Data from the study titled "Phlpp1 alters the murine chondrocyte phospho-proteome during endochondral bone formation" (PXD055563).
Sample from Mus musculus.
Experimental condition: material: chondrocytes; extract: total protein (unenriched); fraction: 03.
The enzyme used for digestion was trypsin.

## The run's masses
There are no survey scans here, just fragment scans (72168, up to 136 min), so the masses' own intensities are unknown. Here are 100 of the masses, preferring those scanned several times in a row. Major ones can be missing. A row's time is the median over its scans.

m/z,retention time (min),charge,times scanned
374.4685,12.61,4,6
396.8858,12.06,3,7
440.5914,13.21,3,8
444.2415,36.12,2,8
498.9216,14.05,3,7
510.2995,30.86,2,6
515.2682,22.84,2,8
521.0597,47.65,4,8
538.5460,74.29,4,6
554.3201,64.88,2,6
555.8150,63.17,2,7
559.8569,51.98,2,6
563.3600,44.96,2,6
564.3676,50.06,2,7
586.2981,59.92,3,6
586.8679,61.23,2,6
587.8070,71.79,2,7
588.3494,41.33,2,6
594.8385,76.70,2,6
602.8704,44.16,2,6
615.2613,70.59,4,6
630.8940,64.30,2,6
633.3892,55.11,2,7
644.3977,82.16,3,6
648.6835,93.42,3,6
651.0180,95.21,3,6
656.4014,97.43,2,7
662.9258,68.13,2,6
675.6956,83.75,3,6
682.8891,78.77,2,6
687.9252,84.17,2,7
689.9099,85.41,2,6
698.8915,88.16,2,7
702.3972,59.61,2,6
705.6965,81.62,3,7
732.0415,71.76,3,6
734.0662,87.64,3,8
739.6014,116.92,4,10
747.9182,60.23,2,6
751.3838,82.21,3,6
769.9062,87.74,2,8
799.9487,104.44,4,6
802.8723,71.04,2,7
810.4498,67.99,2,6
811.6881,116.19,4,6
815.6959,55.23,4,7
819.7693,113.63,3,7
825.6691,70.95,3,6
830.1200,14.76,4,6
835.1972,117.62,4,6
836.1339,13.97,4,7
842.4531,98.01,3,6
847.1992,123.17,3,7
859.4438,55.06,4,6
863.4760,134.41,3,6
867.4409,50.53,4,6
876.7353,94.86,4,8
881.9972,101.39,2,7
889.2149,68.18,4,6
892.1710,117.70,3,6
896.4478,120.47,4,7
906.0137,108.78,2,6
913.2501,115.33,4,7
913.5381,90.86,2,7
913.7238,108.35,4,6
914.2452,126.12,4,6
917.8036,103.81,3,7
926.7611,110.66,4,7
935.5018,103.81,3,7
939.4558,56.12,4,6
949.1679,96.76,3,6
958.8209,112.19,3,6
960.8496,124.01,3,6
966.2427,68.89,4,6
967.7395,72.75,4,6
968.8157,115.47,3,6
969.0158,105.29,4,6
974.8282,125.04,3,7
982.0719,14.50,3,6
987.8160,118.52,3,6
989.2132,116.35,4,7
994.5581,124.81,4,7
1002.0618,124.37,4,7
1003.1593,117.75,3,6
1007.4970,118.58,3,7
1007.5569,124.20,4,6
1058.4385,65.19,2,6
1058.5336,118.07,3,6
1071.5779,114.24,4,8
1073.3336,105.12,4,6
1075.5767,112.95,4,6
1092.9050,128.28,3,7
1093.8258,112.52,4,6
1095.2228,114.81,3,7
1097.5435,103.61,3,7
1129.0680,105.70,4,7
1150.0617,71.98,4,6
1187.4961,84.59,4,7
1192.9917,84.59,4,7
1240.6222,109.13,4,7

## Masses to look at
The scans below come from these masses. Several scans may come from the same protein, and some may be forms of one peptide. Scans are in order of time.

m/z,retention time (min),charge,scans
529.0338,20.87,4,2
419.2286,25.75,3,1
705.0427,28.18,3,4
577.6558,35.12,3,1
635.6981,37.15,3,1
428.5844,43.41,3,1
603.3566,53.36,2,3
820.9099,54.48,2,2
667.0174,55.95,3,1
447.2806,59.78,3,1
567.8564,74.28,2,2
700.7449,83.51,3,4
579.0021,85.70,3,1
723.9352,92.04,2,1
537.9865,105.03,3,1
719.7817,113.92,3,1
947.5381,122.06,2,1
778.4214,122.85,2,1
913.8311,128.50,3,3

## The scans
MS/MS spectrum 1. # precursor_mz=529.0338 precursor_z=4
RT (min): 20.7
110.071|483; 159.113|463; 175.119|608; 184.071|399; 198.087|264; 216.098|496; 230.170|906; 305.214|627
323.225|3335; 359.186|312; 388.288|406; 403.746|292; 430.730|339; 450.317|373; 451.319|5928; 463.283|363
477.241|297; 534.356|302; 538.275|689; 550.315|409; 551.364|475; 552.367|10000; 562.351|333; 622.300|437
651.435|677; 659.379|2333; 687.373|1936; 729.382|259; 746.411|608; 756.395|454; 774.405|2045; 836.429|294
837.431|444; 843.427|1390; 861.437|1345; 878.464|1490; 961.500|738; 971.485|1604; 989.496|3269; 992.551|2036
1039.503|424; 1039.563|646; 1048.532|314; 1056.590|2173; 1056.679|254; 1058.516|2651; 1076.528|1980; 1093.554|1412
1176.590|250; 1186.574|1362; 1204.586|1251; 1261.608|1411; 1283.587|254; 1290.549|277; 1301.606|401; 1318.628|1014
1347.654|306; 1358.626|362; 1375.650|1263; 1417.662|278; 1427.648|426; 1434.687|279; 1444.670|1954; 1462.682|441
Assigned peaks:
m/z 451.32: y1
m/z 552.37: y2
m/z 651.44: y3
m/z 463.28: b2
m/z 550.32: b3
m/z 687.37: b4
m/z 774.41: b5
m/z 861.44: b6
m/z 989.50: b7
m/z 1076.53: b8
m/z 1204.59: b9
m/z 1261.61: b10
m/z 1318.63: b11
m/z 1375.65: b12
m/z 1462.68: b13
m/z 534.36: y2-H2O
m/z 756.40: b5-H2O
m/z 843.43: b6-H2O
m/z 971.49: b7-H2O
m/z 1058.52: b8-H2O
m/z 1186.57: b9-H2O
m/z 622.30: b10-H2O 2+
m/z 1301.61: b11-NH3
m/z 1358.63: b12-NH3
m/z 1444.67: b13-H2O
m/z 659.38: a4
m/z 746.41: a5
m/z 961.50: a7
m/z 1048.53: a8
m/z 1176.59: a9
m/z 1347.65: a12
m/z 1434.69: a13
m/z 198.09: internal-SQ-H2O
m/z 216.10: internal-SQ
m/z 110.07: imm(H)
m/z 305.21: whole tag
Putative IDs:
1) [TMTpro]-ASSHSSQSQGGGSVTK[TMTpro]: confident, 99%
From: Prelamin-A/C (Lmna, P48678)

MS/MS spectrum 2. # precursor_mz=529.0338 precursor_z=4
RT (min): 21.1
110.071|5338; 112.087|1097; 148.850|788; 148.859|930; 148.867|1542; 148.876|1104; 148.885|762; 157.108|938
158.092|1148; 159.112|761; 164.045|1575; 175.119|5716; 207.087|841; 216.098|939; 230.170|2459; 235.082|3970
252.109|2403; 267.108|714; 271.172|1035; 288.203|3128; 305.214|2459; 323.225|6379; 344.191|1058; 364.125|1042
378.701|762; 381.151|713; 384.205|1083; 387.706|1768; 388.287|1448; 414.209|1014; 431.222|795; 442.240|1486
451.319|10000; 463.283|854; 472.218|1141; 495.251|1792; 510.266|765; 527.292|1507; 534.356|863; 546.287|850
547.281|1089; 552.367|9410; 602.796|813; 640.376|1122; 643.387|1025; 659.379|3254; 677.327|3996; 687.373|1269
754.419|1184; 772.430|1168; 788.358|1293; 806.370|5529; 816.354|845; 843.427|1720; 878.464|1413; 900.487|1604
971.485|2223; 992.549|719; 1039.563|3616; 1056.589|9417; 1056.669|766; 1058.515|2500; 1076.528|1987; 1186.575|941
The same precursor as scan 1 and at about the same time. Recurring here: scan 1's b2, b4, b8, y1 and y2.
Assigned peaks:
m/z 451.32: y1
m/z 552.37: y2
m/z 463.28: b2
m/z 687.37: b4
m/z 344.19: b4 2+
m/z 387.71: b5 2+
m/z 431.22: b6 2+
m/z 495.25: b7 2+
m/z 1076.53: b8
m/z 602.80: b9 2+
m/z 534.36: y2-H2O
m/z 378.70: b5-H2O 2+
m/z 843.43: b6-H2O
m/z 971.49: b7-H2O
m/z 1058.52: b8-H2O
m/z 1186.58: b9-H2O
m/z 659.38: a4
m/z 110.07: imm(H)
m/z 305.21: whole tag
Putative IDs:
1) [TMTpro]-ASSHSSQSQGGGSVTK[TMTpro]: confident, 99%
From: Prelamin-A/C (Lmna, P48678)

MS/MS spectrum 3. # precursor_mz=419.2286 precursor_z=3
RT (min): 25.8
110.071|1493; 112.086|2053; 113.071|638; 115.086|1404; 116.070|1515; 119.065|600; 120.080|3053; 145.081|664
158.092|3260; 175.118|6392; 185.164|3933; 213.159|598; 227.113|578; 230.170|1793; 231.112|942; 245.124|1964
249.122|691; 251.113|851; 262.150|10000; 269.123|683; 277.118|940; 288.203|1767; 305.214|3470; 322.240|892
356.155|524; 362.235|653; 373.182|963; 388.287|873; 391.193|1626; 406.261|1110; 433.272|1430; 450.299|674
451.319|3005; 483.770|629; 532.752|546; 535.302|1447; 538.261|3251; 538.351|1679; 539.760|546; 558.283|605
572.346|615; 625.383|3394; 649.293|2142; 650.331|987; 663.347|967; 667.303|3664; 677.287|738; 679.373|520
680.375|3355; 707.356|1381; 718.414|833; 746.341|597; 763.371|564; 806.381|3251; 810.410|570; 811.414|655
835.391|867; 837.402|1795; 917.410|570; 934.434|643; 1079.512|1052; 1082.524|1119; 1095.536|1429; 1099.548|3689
Assigned peaks:
m/z 175.12: y1
m/z 262.15: y2
m/z 391.19: y3
m/z 538.26: y4
m/z 667.30: y5
m/z 433.27: b1
m/z 718.41: b3
m/z 158.09: y1-NH3
m/z 245.12: y2-NH3
m/z 373.18: y3-H2O
m/z 649.29: y5-H2O
m/z 806.38: y6-NH3
m/z 572.35: b2-NH3
m/z 249.12: internal-EF-CO
m/z 277.12: internal-EF
m/z 112.09: imm(R-NH3)
m/z 120.08: imm(F)
m/z 305.21: whole tag
Putative IDs:
1) [TMTpro]-QREFESR: confident, 99%
From: Prelamin-A/C (Lmna, P48678)

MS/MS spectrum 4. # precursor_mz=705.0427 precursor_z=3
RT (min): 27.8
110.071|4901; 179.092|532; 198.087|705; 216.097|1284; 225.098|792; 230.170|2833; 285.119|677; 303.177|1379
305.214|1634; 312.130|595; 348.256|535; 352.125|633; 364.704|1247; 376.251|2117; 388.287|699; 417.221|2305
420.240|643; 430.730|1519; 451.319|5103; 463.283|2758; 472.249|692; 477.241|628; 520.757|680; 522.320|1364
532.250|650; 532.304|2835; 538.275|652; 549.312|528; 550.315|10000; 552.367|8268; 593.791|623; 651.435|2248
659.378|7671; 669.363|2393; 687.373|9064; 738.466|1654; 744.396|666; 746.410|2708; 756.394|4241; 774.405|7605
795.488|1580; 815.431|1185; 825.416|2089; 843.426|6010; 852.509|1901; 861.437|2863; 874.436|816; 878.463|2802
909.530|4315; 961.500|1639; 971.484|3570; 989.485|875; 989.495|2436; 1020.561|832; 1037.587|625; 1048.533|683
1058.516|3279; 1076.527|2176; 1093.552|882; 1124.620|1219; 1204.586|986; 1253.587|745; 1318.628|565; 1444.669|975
Same neutral mass as scan 1, in a different charge state, but 7 min later. Recurring here: that scan's b6, b7, b8, b9, b11, y1, y2 and y3.
Assigned peaks:
m/z 451.32: y1
m/z 552.37: y2
m/z 651.44: y3
m/z 738.47: y4
m/z 795.49: y5
m/z 852.51: y6
m/z 909.53: y7
m/z 1037.59: y8
m/z 1124.62: y9
m/z 376.25: b1
m/z 463.28: b2
m/z 550.32: b3
m/z 687.37: b4
m/z 774.41: b5
m/z 861.44: b6
m/z 989.50: b7
m/z 1076.53: b8
m/z 1204.59: b9
m/z 1318.63: b11
m/z 1020.56: y8-NH3
m/z 532.30: b3-H2O
m/z 669.36: b4-H2O
m/z 756.39: b5-H2O
m/z 843.43: b6-H2O
m/z 971.48: b7-H2O
m/z 1058.52: b8-H2O
m/z 593.79: b9-H2O 2+
m/z 1444.67: b13-H2O
m/z 348.26: a1
m/z 522.32: a3
m/z 659.38: a4
m/z 746.41: a5
m/z 961.50: a7
m/z 1048.53: a8
m/z 198.09: internal-SQ-H2O
m/z 216.10: internal-SQ
m/z 225.10: internal-SH
m/z 312.13: internal-SSH
m/z 110.07: imm(H)
m/z 305.21: whole tag
Putative IDs:
1) [TMTpro]-ASSHSSQSQGGGSVTK[TMTpro]: confident, 99%
From: Prelamin-A/C (Lmna, P48678)

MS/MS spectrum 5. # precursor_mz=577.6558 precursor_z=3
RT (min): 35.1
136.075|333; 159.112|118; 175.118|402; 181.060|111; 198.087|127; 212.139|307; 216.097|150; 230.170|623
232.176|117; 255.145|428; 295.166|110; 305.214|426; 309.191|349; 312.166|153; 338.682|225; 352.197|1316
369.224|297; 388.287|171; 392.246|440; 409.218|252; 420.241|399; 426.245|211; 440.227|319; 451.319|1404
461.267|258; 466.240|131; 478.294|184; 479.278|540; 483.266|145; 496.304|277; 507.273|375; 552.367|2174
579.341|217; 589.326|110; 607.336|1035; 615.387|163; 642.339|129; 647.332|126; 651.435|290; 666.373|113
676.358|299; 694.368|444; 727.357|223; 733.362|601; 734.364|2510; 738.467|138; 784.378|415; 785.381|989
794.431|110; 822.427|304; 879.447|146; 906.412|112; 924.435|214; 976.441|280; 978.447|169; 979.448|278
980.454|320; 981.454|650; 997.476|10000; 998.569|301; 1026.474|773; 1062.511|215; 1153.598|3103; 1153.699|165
Compared with scan 1, the neutral mass is about 382.16 Da lighter. The peaks in common include that scan's y1, y2 and y3. Moved by the same mass: that scan's b5 to 392.25 (b1 here), b6 to 479.28 (b2 here), b7 to 607.34 (b3 here), b8 to 694.37 (b4 here), b9 to 822.43 (b5 here).
Assigned peaks:
m/z 451.32: y1
m/z 552.37: y2
m/z 651.44: y3
m/z 738.47: y4
m/z 392.25: b1
m/z 479.28: b2
m/z 607.34: b3
m/z 694.37: b4
m/z 822.43: b5
m/z 879.45: b6
m/z 461.27: b2-H2O
m/z 589.33: b3-H2O
m/z 676.36: b4-H2O
m/z 1062.51: b9-H2O
m/z 579.34: a3
m/z 666.37: a4
m/z 794.43: a5
m/z 305.21: whole tag
Putative IDs:
1) [TMTpro]-SSQSQGGGSVTK[TMTpro]: confident, 99%
From: Prelamin-A/C (Lmna, P48678)

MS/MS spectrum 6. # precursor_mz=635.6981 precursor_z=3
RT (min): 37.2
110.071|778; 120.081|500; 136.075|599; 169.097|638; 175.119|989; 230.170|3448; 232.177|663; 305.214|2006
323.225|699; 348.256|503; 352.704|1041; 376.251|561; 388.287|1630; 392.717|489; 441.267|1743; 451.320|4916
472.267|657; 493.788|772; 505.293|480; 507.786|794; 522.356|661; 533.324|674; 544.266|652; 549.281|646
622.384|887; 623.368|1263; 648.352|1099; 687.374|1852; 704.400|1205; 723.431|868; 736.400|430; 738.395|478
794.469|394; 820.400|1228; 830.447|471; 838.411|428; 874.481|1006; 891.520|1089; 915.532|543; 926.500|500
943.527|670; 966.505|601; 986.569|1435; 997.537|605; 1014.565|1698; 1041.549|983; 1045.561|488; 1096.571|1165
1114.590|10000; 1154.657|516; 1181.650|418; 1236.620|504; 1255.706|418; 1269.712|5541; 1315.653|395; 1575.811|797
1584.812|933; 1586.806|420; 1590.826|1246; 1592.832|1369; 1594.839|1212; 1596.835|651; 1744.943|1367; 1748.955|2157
Assigned peaks:
m/z 451.32: y1
m/z 622.38: y3
m/z 723.43: y4
m/z 794.47: y5
m/z 891.52: y6
m/z 376.25: b1
m/z 704.40: b4
m/z 352.70: b4 2+
m/z 943.53: b7
m/z 472.27: b7 2+
m/z 1014.57: b8
m/z 507.79: b8 2+
m/z 687.37: b4-NH3
m/z 392.72: b5-NH3 2+
m/z 926.50: b7-NH3
m/z 997.54: b8-NH3
m/z 348.26: a1
m/z 915.53: a7
m/z 986.57: a8
m/z 305.21: whole tag
Putative IDs:
1) [TMTpro]-AGRDPAAAPATGNK[TMTpro]: confident, 99%
From: 2-oxoglutarate dehydrogenase complex component E1 (Ogdh, Q60597)

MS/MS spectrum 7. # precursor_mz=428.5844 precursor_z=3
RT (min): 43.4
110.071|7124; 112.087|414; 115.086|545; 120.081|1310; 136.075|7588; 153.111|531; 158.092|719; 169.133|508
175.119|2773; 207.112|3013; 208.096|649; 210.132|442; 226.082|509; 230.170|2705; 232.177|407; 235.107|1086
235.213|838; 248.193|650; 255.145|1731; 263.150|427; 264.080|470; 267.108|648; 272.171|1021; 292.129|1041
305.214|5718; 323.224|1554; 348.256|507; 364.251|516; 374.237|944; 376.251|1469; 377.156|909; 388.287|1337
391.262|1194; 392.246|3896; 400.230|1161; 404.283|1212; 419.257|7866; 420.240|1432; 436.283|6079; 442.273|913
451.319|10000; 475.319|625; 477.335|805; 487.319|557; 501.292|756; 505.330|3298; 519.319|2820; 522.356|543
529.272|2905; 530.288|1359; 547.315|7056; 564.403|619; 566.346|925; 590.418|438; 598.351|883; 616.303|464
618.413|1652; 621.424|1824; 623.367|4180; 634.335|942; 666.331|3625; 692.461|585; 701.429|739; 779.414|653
Assigned peaks:
m/z 175.12: y1
m/z 272.17: y2
m/z 400.23: y3
m/z 529.27: y4
m/z 666.33: y5
m/z 779.41: y6
m/z 392.25: b1
m/z 505.33: b2
m/z 618.41: b3
m/z 158.09: y1-NH3
m/z 255.15: y2-NH3
m/z 487.32: b2-H2O
m/z 364.25: a1
m/z 477.34: a2
m/z 590.42: a3
m/z 110.07: imm(H)
m/z 112.09: imm(R-NH3)
m/z 305.21: whole tag
Putative IDs:
1) [TMTpro]-SLLHEQPR: confident, 99%
From: Kelch-like protein 22 (Klhl22, Q99JN2)

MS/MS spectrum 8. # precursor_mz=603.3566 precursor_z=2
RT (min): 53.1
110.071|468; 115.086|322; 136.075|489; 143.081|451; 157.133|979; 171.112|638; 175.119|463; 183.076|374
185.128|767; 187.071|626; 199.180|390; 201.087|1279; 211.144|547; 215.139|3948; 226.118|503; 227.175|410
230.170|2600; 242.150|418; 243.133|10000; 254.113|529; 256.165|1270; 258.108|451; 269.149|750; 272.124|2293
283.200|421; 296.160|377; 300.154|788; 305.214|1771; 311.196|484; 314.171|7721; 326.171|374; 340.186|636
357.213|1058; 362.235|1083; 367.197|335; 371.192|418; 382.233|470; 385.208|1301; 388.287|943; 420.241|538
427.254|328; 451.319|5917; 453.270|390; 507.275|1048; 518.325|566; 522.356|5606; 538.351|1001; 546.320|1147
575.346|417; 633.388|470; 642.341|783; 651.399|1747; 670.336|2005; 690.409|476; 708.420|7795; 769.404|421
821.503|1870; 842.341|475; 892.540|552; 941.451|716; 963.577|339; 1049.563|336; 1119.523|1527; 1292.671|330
Assigned peaks:
m/z 451.32: y1
m/z 522.36: y2
m/z 651.40: y3
m/z 708.42: y4
m/z 821.50: y5
m/z 892.54: y6
m/z 963.58: y7
m/z 243.13: b2
m/z 314.17: b3
m/z 385.21: b4
m/z 633.39: y3-H2O
m/z 690.41: y4-H2O
m/z 296.16: b3-H2O
m/z 367.20: b4-H2O
m/z 215.14: a2
m/z 357.21: a4
m/z 115.09: internal-AA-CO
m/z 143.08: internal-AA
m/z 157.13: internal-AL-CO
m/z 171.11: internal-LG
m/z 183.08: internal-EA-H2O
m/z 185.13: internal-AL
m/z 187.07: internal-GE
m/z 201.09: internal-EA
m/z 242.15: internal-ALG
m/z 254.11: internal-EAA-H2O
m/z 256.17: internal-AAL
m/z 258.11: internal-GEA
m/z 272.12: internal-EAA
m/z 300.15: internal-LGE
m/z 371.19: internal-ALGE
m/z 305.21: whole tag
Putative IDs:
1) LEAALGEAK[TMTpro]: confident, 99%
From: Prelamin-A/C (Lmna, P48678)

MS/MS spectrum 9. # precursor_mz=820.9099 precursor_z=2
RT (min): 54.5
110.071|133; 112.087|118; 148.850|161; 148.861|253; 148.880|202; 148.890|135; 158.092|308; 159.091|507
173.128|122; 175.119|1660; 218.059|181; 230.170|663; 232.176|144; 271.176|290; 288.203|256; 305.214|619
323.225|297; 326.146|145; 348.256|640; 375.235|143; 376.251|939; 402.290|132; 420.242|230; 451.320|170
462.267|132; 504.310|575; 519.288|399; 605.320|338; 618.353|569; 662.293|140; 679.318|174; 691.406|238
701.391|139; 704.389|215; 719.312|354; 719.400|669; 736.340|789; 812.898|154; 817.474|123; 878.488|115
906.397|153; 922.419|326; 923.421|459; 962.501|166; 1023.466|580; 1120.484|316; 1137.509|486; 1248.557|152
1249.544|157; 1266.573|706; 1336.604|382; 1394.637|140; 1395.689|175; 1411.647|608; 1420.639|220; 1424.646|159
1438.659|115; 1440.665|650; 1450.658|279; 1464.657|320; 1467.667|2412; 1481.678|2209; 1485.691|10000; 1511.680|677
Assigned peaks:
m/z 175.12: y1
m/z 288.20: y2
m/z 375.24: y3
m/z 462.27: y4
m/z 519.29: y5
m/z 679.32: y6
m/z 736.34: y7
m/z 922.42: y8
m/z 1023.47: y9
m/z 1137.51: y10
m/z 376.25: b1
m/z 504.31: b2
m/z 618.35: b3
m/z 719.40: b4
m/z 962.50: b6
m/z 158.09: y1-NH3
m/z 271.18: y2-NH3
m/z 662.29: y6-NH3
m/z 719.31: y7-NH3
m/z 1120.48: y10-NH3
m/z 701.39: b4-H2O
m/z 348.26: a1
m/z 691.41: a4
m/z 112.09: imm(R-NH3)
m/z 159.09: imm(W)
m/z 305.21: whole tag
Putative IDs:
1) [TMTpro]-AQNTWGC[Carbamidomethyl]GSSLR: confident, 99%
From: Prelamin-A/C (Lmna, P48678)

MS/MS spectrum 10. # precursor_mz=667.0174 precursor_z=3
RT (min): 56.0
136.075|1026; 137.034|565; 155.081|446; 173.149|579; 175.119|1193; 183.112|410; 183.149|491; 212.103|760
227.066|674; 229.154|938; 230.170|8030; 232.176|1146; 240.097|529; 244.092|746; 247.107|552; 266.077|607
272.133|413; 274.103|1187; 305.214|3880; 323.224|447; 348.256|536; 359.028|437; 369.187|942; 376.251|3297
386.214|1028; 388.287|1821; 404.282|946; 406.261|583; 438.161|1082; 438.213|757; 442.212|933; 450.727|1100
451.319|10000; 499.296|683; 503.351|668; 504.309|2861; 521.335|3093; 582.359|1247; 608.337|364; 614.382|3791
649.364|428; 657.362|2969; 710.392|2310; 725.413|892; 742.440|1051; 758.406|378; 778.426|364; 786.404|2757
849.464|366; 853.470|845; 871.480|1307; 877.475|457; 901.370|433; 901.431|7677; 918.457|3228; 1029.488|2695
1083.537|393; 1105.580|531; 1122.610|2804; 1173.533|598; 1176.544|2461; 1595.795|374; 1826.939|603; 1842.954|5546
Assigned peaks:
m/z 451.32: y1
m/z 614.38: y2
m/z 742.44: y3
m/z 871.48: y4
m/z 376.25: b1
m/z 504.31: b2
m/z 657.36: b3
m/z 786.40: b4
m/z 901.43: b5
m/z 1029.49: b6
m/z 725.41: y3-NH3
m/z 853.47: y4-H2O
m/z 442.21: b5-H2O 2+
m/z 348.26: a1
m/z 758.41: a4
m/z 244.09: internal-DQ
m/z 136.08: imm(Y)
m/z 305.21: whole tag
Putative IDs:
1) [TMTpro]-AQH[Oxidation]EDQVEQYK[TMTpro]: probable, 90%
From: Prelamin-A/C (Lmna, P48678)

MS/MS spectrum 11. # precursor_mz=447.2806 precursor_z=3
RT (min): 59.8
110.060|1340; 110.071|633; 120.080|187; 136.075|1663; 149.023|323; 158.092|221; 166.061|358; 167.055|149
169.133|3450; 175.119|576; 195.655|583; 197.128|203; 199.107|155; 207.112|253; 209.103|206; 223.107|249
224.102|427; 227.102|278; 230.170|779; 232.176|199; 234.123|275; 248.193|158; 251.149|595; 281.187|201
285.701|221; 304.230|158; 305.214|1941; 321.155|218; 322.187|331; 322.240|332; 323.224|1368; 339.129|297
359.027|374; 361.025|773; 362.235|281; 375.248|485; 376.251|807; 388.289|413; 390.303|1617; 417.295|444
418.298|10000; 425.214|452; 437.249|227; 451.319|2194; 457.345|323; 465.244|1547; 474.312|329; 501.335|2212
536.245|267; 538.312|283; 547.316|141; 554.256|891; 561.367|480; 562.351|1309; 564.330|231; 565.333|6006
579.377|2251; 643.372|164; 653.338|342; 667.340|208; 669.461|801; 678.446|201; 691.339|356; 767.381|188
Assigned peaks:
m/z 451.32: y1
m/z 579.38: y3
m/z 418.30: b1
m/z 565.33: b2
m/z 561.37: y3-H2O
m/z 562.35: y3-NH3
m/z 501.34: b2-CH4SO
m/z 547.32: b2-H2O
m/z 390.30: a1
m/z 169.13: internal-VP-CO
m/z 197.13: internal-VP
m/z 305.21: whole tag
Putative IDs:
1) [TMTpro]-LM[Oxidation]VPAGK[TMTpro]: likely, 80%
2) another sequence or form: unlikely, 20%
From: Dehydrogenase/reductase SDR family member 1 (Dhrs1, Q99L04), if the peptide is right

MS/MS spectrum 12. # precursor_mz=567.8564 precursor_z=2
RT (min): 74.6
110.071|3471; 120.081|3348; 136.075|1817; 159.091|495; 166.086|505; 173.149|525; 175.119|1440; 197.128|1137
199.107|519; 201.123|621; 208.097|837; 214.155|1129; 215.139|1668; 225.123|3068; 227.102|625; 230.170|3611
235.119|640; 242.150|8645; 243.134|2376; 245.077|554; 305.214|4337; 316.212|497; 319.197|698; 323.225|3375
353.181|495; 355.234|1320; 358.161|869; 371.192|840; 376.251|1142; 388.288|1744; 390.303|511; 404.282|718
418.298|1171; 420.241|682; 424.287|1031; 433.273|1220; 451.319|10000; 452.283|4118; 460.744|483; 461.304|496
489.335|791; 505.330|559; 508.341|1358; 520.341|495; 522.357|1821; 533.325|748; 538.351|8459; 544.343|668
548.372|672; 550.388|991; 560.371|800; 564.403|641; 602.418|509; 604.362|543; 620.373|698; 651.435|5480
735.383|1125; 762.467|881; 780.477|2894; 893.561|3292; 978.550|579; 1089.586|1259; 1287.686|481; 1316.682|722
Assigned peaks:
m/z 451.32: y1
m/z 538.35: y2
m/z 651.44: y3
m/z 780.48: y4
m/z 893.56: y5
m/z 242.15: b2
m/z 355.23: b3
m/z 520.34: y2-H2O
m/z 762.47: y4-H2O
m/z 225.12: b2-NH3
m/z 214.16: a2
m/z 201.12: internal-LS
m/z 215.14: internal-LE-CO
m/z 243.13: internal-LE
m/z 353.18: internal-QLE-H2O
m/z 371.19: internal-QLE
m/z 305.21: whole tag
Putative IDs:
1) LQLELSK[TMTpro]: confident, 99%
From: Prelamin-A/C (Lmna, P48678)

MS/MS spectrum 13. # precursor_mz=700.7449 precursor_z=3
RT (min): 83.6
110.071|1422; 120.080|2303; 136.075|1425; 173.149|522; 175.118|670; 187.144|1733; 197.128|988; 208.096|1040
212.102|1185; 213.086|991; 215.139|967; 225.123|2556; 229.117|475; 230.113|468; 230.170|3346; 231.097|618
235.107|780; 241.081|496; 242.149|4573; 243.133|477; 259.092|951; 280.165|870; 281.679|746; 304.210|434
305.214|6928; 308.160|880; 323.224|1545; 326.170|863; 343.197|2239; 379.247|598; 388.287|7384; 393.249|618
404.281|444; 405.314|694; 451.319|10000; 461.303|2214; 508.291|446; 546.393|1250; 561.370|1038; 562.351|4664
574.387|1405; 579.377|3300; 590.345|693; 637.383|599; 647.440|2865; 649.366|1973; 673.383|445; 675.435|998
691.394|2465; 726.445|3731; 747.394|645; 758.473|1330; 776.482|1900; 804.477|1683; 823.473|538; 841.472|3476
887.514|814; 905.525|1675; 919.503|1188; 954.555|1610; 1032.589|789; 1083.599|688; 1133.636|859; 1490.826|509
Assigned peaks:
m/z 451.32: y1
m/z 579.38: y2
m/z 726.45: y3
m/z 841.47: y4
m/z 954.56: y5
m/z 1083.60: y6
m/z 242.15: b2
m/z 343.20: b3
m/z 561.37: y2-H2O
m/z 562.35: y2-NH3
m/z 281.68: y2-NH3 2+
m/z 225.12: b2-NH3
m/z 326.17: b3-NH3
m/z 647.44: internal-TLK[TMTpro]
m/z 673.38: internal-K[TMTpro]EE-H2O
m/z 675.44: internal-LK[TMTpro]E
m/z 691.39: internal-K[TMTpro]EE
m/z 776.48: internal-TLK[TMTpro]E
m/z 804.48: internal-LK[TMTpro]EE
m/z 120.08: imm(F)
m/z 305.21: whole tag
Putative IDs:
1) LQTLK[TMTpro]EELDFQK[TMTpro]: confident, 99%
From: Prelamin-A/C (Lmna, P48678)

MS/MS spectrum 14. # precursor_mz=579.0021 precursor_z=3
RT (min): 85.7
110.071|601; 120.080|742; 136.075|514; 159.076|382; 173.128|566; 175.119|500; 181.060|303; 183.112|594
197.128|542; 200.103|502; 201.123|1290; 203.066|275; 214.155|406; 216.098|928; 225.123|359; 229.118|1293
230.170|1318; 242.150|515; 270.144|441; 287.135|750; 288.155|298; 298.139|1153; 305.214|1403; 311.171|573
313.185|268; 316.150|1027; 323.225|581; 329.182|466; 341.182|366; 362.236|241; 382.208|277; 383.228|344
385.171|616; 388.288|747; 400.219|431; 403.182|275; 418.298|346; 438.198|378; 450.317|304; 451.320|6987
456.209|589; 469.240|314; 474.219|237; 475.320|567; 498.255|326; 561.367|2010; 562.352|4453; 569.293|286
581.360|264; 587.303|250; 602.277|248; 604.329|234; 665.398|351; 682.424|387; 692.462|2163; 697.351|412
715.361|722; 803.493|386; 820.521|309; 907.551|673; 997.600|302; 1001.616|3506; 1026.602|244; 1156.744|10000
Assigned peaks:
m/z 451.32: y1
m/z 692.46: y3
m/z 820.52: y4
m/z 907.55: y5
m/z 229.12: b2
m/z 316.15: b3
m/z 587.30: b6
m/z 715.36: b7
m/z 561.37: y2-H2O
m/z 562.35: y2-NH3
m/z 803.49: y4-NH3
m/z 298.14: b3-H2O
m/z 498.26: b5-H2O
m/z 569.29: b6-H2O
m/z 697.35: b7-H2O
m/z 201.12: a2
m/z 288.16: a3
m/z 287.14: internal-SAQ
m/z 311.17: internal-QLS-H2O
m/z 313.19: internal-AQL
m/z 329.18: internal-QLS
m/z 400.22: internal-LSAQ
m/z 403.18: internal-DSLS
m/z 305.21: whole tag
Putative IDs:
1) IDSLSAQLSQLQK[TMTpro]: probable, 95%
From: Prelamin-A/C (Lmna, P48678)

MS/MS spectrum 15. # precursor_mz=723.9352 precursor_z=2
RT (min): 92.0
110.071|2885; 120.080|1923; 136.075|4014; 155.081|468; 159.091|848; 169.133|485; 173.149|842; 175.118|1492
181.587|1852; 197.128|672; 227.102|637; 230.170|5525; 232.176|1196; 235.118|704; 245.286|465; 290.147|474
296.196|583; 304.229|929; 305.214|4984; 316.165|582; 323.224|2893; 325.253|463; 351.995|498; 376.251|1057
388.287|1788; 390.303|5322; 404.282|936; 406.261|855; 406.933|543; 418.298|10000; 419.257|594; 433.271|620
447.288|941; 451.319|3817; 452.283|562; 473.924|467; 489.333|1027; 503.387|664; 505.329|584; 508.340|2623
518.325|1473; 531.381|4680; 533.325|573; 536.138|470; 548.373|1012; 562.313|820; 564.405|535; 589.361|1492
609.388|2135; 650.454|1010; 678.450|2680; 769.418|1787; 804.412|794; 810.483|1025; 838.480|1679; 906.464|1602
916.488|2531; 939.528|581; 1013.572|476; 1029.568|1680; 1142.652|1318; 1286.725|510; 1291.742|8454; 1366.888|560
Assigned peaks:
m/z 451.32: y1
m/z 508.34: y2
m/z 609.39: y3
m/z 769.42: y4
m/z 916.49: y5
m/z 1029.57: y6
m/z 418.30: b1
m/z 531.38: b2
m/z 678.45: b3
m/z 838.48: b4
m/z 939.53: b5
m/z 390.30: a1
m/z 503.39: a2
m/z 650.45: a3
m/z 810.48: a4
m/z 120.08: imm(F)
m/z 305.21: whole tag
Putative IDs:
1) [TMTpro]-LLFC[Carbamidomethyl]TGK[TMTpro]: likely, 80%
2) [TMTpro]-LIFC[Carbamidomethyl]TGK[TMTpro]: unlikely, 20%
The sequence fits with Ile and with Leu.
From: 2-oxoglutarate dehydrogenase complex component E1 (Ogdh, Q60597)

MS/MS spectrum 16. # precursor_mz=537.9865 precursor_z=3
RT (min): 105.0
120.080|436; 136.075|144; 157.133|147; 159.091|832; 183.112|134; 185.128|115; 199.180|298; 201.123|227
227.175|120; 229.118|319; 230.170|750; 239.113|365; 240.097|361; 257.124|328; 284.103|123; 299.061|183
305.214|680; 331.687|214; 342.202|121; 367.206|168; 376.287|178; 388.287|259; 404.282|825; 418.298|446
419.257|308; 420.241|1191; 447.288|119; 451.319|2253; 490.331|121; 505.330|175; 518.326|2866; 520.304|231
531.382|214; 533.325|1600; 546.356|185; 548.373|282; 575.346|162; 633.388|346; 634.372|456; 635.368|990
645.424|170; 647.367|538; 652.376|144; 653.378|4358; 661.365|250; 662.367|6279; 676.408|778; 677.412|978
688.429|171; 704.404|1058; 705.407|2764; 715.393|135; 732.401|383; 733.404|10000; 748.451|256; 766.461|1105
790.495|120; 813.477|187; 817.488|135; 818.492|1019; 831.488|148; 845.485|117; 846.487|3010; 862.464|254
Assigned peaks:
m/z 451.32: y1
m/z 653.38: y3
m/z 766.46: y4
m/z 420.24: b1
m/z 533.33: b2
m/z 662.37: b3
m/z 733.40: b4
m/z 846.49: b5
m/z 635.37: y3-H2O
m/z 748.45: y4-H2O
m/z 715.39: b4-H2O
m/z 505.33: a2
m/z 634.37: a3
m/z 705.41: a4
m/z 818.49: a5
m/z 157.13: internal-AL-CO
m/z 185.13: internal-AL
m/z 199.18: internal-LL-CO
m/z 201.12: internal-LN[Deamidated]-CO
m/z 227.18: internal-LL
m/z 229.12: internal-LN[Deamidated]
m/z 342.20: internal-LLN[Deamidated]
m/z 305.21: whole tag
Putative IDs:
1) [TMTpro]-DLEALLN[Deamidated]SK[TMTpro]: confident, 98%
From: Prelamin-A/C (Lmna, P48678)

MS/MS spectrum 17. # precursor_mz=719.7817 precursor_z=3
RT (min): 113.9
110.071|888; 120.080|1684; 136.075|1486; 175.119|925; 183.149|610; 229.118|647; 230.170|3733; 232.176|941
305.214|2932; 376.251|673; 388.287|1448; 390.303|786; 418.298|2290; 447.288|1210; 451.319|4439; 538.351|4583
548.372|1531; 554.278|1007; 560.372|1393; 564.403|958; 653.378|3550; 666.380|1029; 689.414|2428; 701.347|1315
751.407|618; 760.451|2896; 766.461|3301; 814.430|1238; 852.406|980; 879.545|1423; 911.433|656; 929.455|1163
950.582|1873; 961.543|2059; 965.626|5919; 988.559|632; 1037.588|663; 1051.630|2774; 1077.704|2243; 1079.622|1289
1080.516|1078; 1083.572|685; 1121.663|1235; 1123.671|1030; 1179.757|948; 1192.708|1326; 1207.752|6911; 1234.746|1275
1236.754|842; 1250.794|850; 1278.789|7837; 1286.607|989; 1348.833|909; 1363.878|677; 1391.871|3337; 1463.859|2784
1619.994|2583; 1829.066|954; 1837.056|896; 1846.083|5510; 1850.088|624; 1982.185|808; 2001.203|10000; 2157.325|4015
Relative to scan 16, this peptide measures about 545.39 Da heavier. Recurring here: scan 16's y1, y3 and y4. Shifted by that mass: scan 16's b1 to 965.63 (b3 here), b3 to 1207.75 (b5 here), b4 to 1278.79 (b6 here), b5 to 1391.87 (b7 here).
Assigned peaks:
m/z 451.32: y1
m/z 538.35: y2
m/z 653.38: y3
m/z 766.46: y4
m/z 879.55: y5
m/z 950.58: y6
m/z 1079.62: y7
m/z 1192.71: y8
m/z 418.30: b1
m/z 965.63: b3
m/z 1207.75: b5
m/z 1278.79: b6
m/z 1391.87: b7
m/z 1619.99: b9
m/z 390.30: a1
m/z 1179.76: a5
m/z 1250.79: a6
m/z 1363.88: a7
m/z 2157.33: precursor
m/z 305.21: whole tag
Putative IDs:
1) [TMTpro]-LK[TMTpro]DLEALLN[Deamidated]SK[TMTpro]: confident, 99%
From: Prelamin-A/C (Lmna, P48678)

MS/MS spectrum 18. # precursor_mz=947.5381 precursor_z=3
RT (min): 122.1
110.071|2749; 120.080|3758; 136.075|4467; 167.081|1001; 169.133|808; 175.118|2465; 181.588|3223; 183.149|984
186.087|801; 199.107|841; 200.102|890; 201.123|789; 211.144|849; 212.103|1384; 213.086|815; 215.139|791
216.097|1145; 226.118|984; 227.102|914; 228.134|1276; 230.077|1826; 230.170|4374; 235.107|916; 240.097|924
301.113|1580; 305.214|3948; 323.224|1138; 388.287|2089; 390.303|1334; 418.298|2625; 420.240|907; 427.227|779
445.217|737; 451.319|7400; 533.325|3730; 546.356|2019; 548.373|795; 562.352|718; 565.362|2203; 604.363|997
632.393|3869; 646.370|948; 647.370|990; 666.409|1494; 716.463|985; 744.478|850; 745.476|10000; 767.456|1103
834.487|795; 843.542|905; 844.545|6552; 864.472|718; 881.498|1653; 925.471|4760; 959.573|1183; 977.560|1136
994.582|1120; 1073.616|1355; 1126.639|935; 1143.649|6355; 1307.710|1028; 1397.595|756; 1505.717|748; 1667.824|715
Assigned peaks:
m/z 451.32: y1
m/z 565.36: y2
m/z 666.41: y3
m/z 767.46: y4
m/z 881.50: y5
m/z 994.58: y6
m/z 418.30: b1
m/z 533.33: b2
m/z 632.39: b3
m/z 745.48: b4
m/z 844.55: b5
m/z 959.57: b6
m/z 1073.62: b7
m/z 1307.71: b9
m/z 864.47: y5-NH3
m/z 977.56: y6-NH3
m/z 1126.64: b8-H2O
m/z 390.30: a1
m/z 186.09: internal-NA
m/z 200.10: internal-QA
m/z 216.10: internal-NT
m/z 228.13: internal-VQ
m/z 230.08: internal-N[Deamidated]N
m/z 235.11: internal-AY
m/z 301.11: internal-N[Deamidated]NA
m/z 136.08: imm(Y)
m/z 305.21: whole tag
Putative IDs:
1) [TMTpro]-LDVLVN[Deamidated]NAYAGVQAILNTTNK[TMTpro]: probable, 90%
2) [TMTpro]-LDVLVNN[Deamidated]AYAGVQAILNTTNK[TMTpro]: unlikely, 10%
Same sequence; the site is what is uncertain.
From: Dehydrogenase/reductase SDR family member 1 (Dhrs1, Q99L04)

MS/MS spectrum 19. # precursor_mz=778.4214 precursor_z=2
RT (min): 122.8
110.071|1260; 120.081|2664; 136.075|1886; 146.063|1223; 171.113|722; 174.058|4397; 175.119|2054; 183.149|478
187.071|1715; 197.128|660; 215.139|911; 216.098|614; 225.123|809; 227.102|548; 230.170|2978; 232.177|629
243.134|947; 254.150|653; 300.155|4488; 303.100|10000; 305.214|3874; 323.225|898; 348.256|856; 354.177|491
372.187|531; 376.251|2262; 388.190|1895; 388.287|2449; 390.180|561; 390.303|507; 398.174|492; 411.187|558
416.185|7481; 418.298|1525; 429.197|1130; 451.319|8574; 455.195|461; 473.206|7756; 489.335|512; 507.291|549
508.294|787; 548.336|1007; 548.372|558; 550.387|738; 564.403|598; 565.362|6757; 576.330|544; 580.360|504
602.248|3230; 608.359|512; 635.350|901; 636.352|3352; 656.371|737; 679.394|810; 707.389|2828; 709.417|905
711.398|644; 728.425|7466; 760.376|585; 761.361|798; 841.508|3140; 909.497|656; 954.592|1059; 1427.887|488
Assigned peaks:
m/z 451.32: y1
m/z 565.36: y2
m/z 728.43: y3
m/z 841.51: y4
m/z 954.59: y5
m/z 174.06: b1
m/z 303.10: b2
m/z 416.19: b3
m/z 473.21: b4
m/z 602.25: b5
m/z 548.34: y2-NH3
m/z 711.40: y3-NH3
m/z 398.17: b3-H2O
m/z 455.20: b4-H2O
m/z 146.06: a1
m/z 388.19: a3
m/z 171.11: internal-LG
m/z 187.07: internal-GE
m/z 215.14: internal-EL-CO
m/z 225.12: internal-EL-H2O
m/z 243.13: internal-EL
m/z 300.16: internal-ELG
m/z 429.20: internal-ELGE
m/z 136.08: imm(Y)
m/z 305.21: whole tag
Putative IDs:
1) [Acetyl]-MELGELLYNK[TMTpro]: confident, 99%
From: Dynactin subunit 5 (Dctn5, Q9QZB9)

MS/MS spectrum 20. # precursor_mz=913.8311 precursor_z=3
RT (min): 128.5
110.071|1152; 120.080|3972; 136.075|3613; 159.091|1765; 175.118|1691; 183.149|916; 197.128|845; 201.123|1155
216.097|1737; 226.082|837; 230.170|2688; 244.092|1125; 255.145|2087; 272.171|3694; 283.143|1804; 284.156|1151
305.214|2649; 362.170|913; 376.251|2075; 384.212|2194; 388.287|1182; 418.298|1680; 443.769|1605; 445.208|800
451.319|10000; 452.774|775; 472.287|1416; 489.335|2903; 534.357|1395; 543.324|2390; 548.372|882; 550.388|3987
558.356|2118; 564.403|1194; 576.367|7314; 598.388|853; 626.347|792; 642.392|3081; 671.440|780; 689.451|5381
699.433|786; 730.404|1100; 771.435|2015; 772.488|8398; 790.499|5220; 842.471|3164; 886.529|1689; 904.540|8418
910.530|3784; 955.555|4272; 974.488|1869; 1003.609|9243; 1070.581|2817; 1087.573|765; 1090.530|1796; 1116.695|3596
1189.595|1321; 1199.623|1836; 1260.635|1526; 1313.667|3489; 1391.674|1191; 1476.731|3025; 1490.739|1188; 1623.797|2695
Assigned peaks:
m/z 175.12: y1
m/z 272.17: y2
m/z 472.29: y4
m/z 543.32: y5
m/z 642.39: y6
m/z 771.44: y7
m/z 842.47: y8
m/z 955.56: y9
m/z 1070.58: y10
m/z 1199.62: y11
m/z 1313.67: y12
m/z 1476.73: y13
m/z 1623.80: y14
m/z 376.25: b1
m/z 489.34: b2
m/z 576.37: b3
m/z 689.45: b4
m/z 790.50: b5
m/z 904.54: b6
m/z 1003.61: b7
m/z 1116.70: b8
m/z 255.15: y2-NH3
m/z 558.36: b3-H2O
m/z 671.44: b4-H2O
m/z 772.49: b5-H2O
m/z 886.53: b6-H2O
m/z 548.37: a3
m/z 201.12: internal-LS
m/z 216.10: internal-TN
m/z 226.08: internal-NE-H2O
m/z 244.09: internal-NE
m/z 120.08: imm(F)
m/z 136.08: imm(Y)
m/z 305.21: whole tag
Putative IDs:
1) [TMTpro]-ALSITNVLFYNEDLAEVASLPR: confident, 99%
From: Protein zyg-11 homolog B (Zyg11b, Q3UFS0)

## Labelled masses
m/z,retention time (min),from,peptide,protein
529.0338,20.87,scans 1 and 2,[TMTpro]-ASSHSSQSQGGGSVTK[TMTpro],Lmna
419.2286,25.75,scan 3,[TMTpro]-QREFESR,Lmna
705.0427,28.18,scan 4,[TMTpro]-ASSHSSQSQGGGSVTK[TMTpro],Lmna
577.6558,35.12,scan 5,[TMTpro]-SSQSQGGGSVTK[TMTpro],Lmna
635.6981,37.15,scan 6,[TMTpro]-AGRDPAAAPATGNK[TMTpro],Ogdh
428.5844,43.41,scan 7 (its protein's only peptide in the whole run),[TMTpro]-SLLHEQPR,Klhl22 (rests on one peptide)
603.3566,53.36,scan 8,LEAALGEAK[TMTpro],Lmna
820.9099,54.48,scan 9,[TMTpro]-AQNTWGC[Carbamidomethyl]GSSLR,Lmna
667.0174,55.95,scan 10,[TMTpro]-AQH[Oxidation]EDQVEQYK[TMTpro],Lmna
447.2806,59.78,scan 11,[TMTpro]-LM[Oxidation]VPAGK[TMTpro] (uncertain),"Dhrs1, if the peptide is right"
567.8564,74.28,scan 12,LQLELSK[TMTpro],Lmna
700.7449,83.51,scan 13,LQTLK[TMTpro]EELDFQK[TMTpro],Lmna
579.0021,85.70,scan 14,IDSLSAQLSQLQK[TMTpro],Lmna
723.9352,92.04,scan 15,[TMTpro]-LLFC[Carbamidomethyl]TGK[TMTpro] (I or L uncertain),Ogdh
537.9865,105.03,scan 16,[TMTpro]-DLEALLN[Deamidated]SK[TMTpro],Lmna
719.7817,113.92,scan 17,[TMTpro]-LK[TMTpro]DLEALLN[Deamidated]SK[TMTpro],Lmna
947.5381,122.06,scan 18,[TMTpro]-LDVLVN[Deamidated]NAYAGVQAILNTTNK[TMTpro] (site uncertain),Dhrs1
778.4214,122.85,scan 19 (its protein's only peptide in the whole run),[Acetyl]-MELGELLYNK[TMTpro],Dctn5 (rests on one peptide)
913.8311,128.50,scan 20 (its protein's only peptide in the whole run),[TMTpro]-ALSITNVLFYNEDLAEVASLPR,Zyg11b (rests on one peptide)

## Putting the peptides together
- Scans 1, 2, 3, 4, 5, 8, 9, 10, 12, 13, 14, 16 and 17: 11 peptides of Prelamin-A/C (Lmna, P48678). These scans cover residues 102-108, 134-144, 172-180, 197-208, 234-240, 250-260, 299-311, 402-417 and 516-527 of its 665 residues.
- Scans 6 and 15: 2 peptides of 2-oxoglutarate dehydrogenase complex component E1 (Ogdh, Q60597). These scans cover residues 901-907 and 986-999 of its 1023 residues.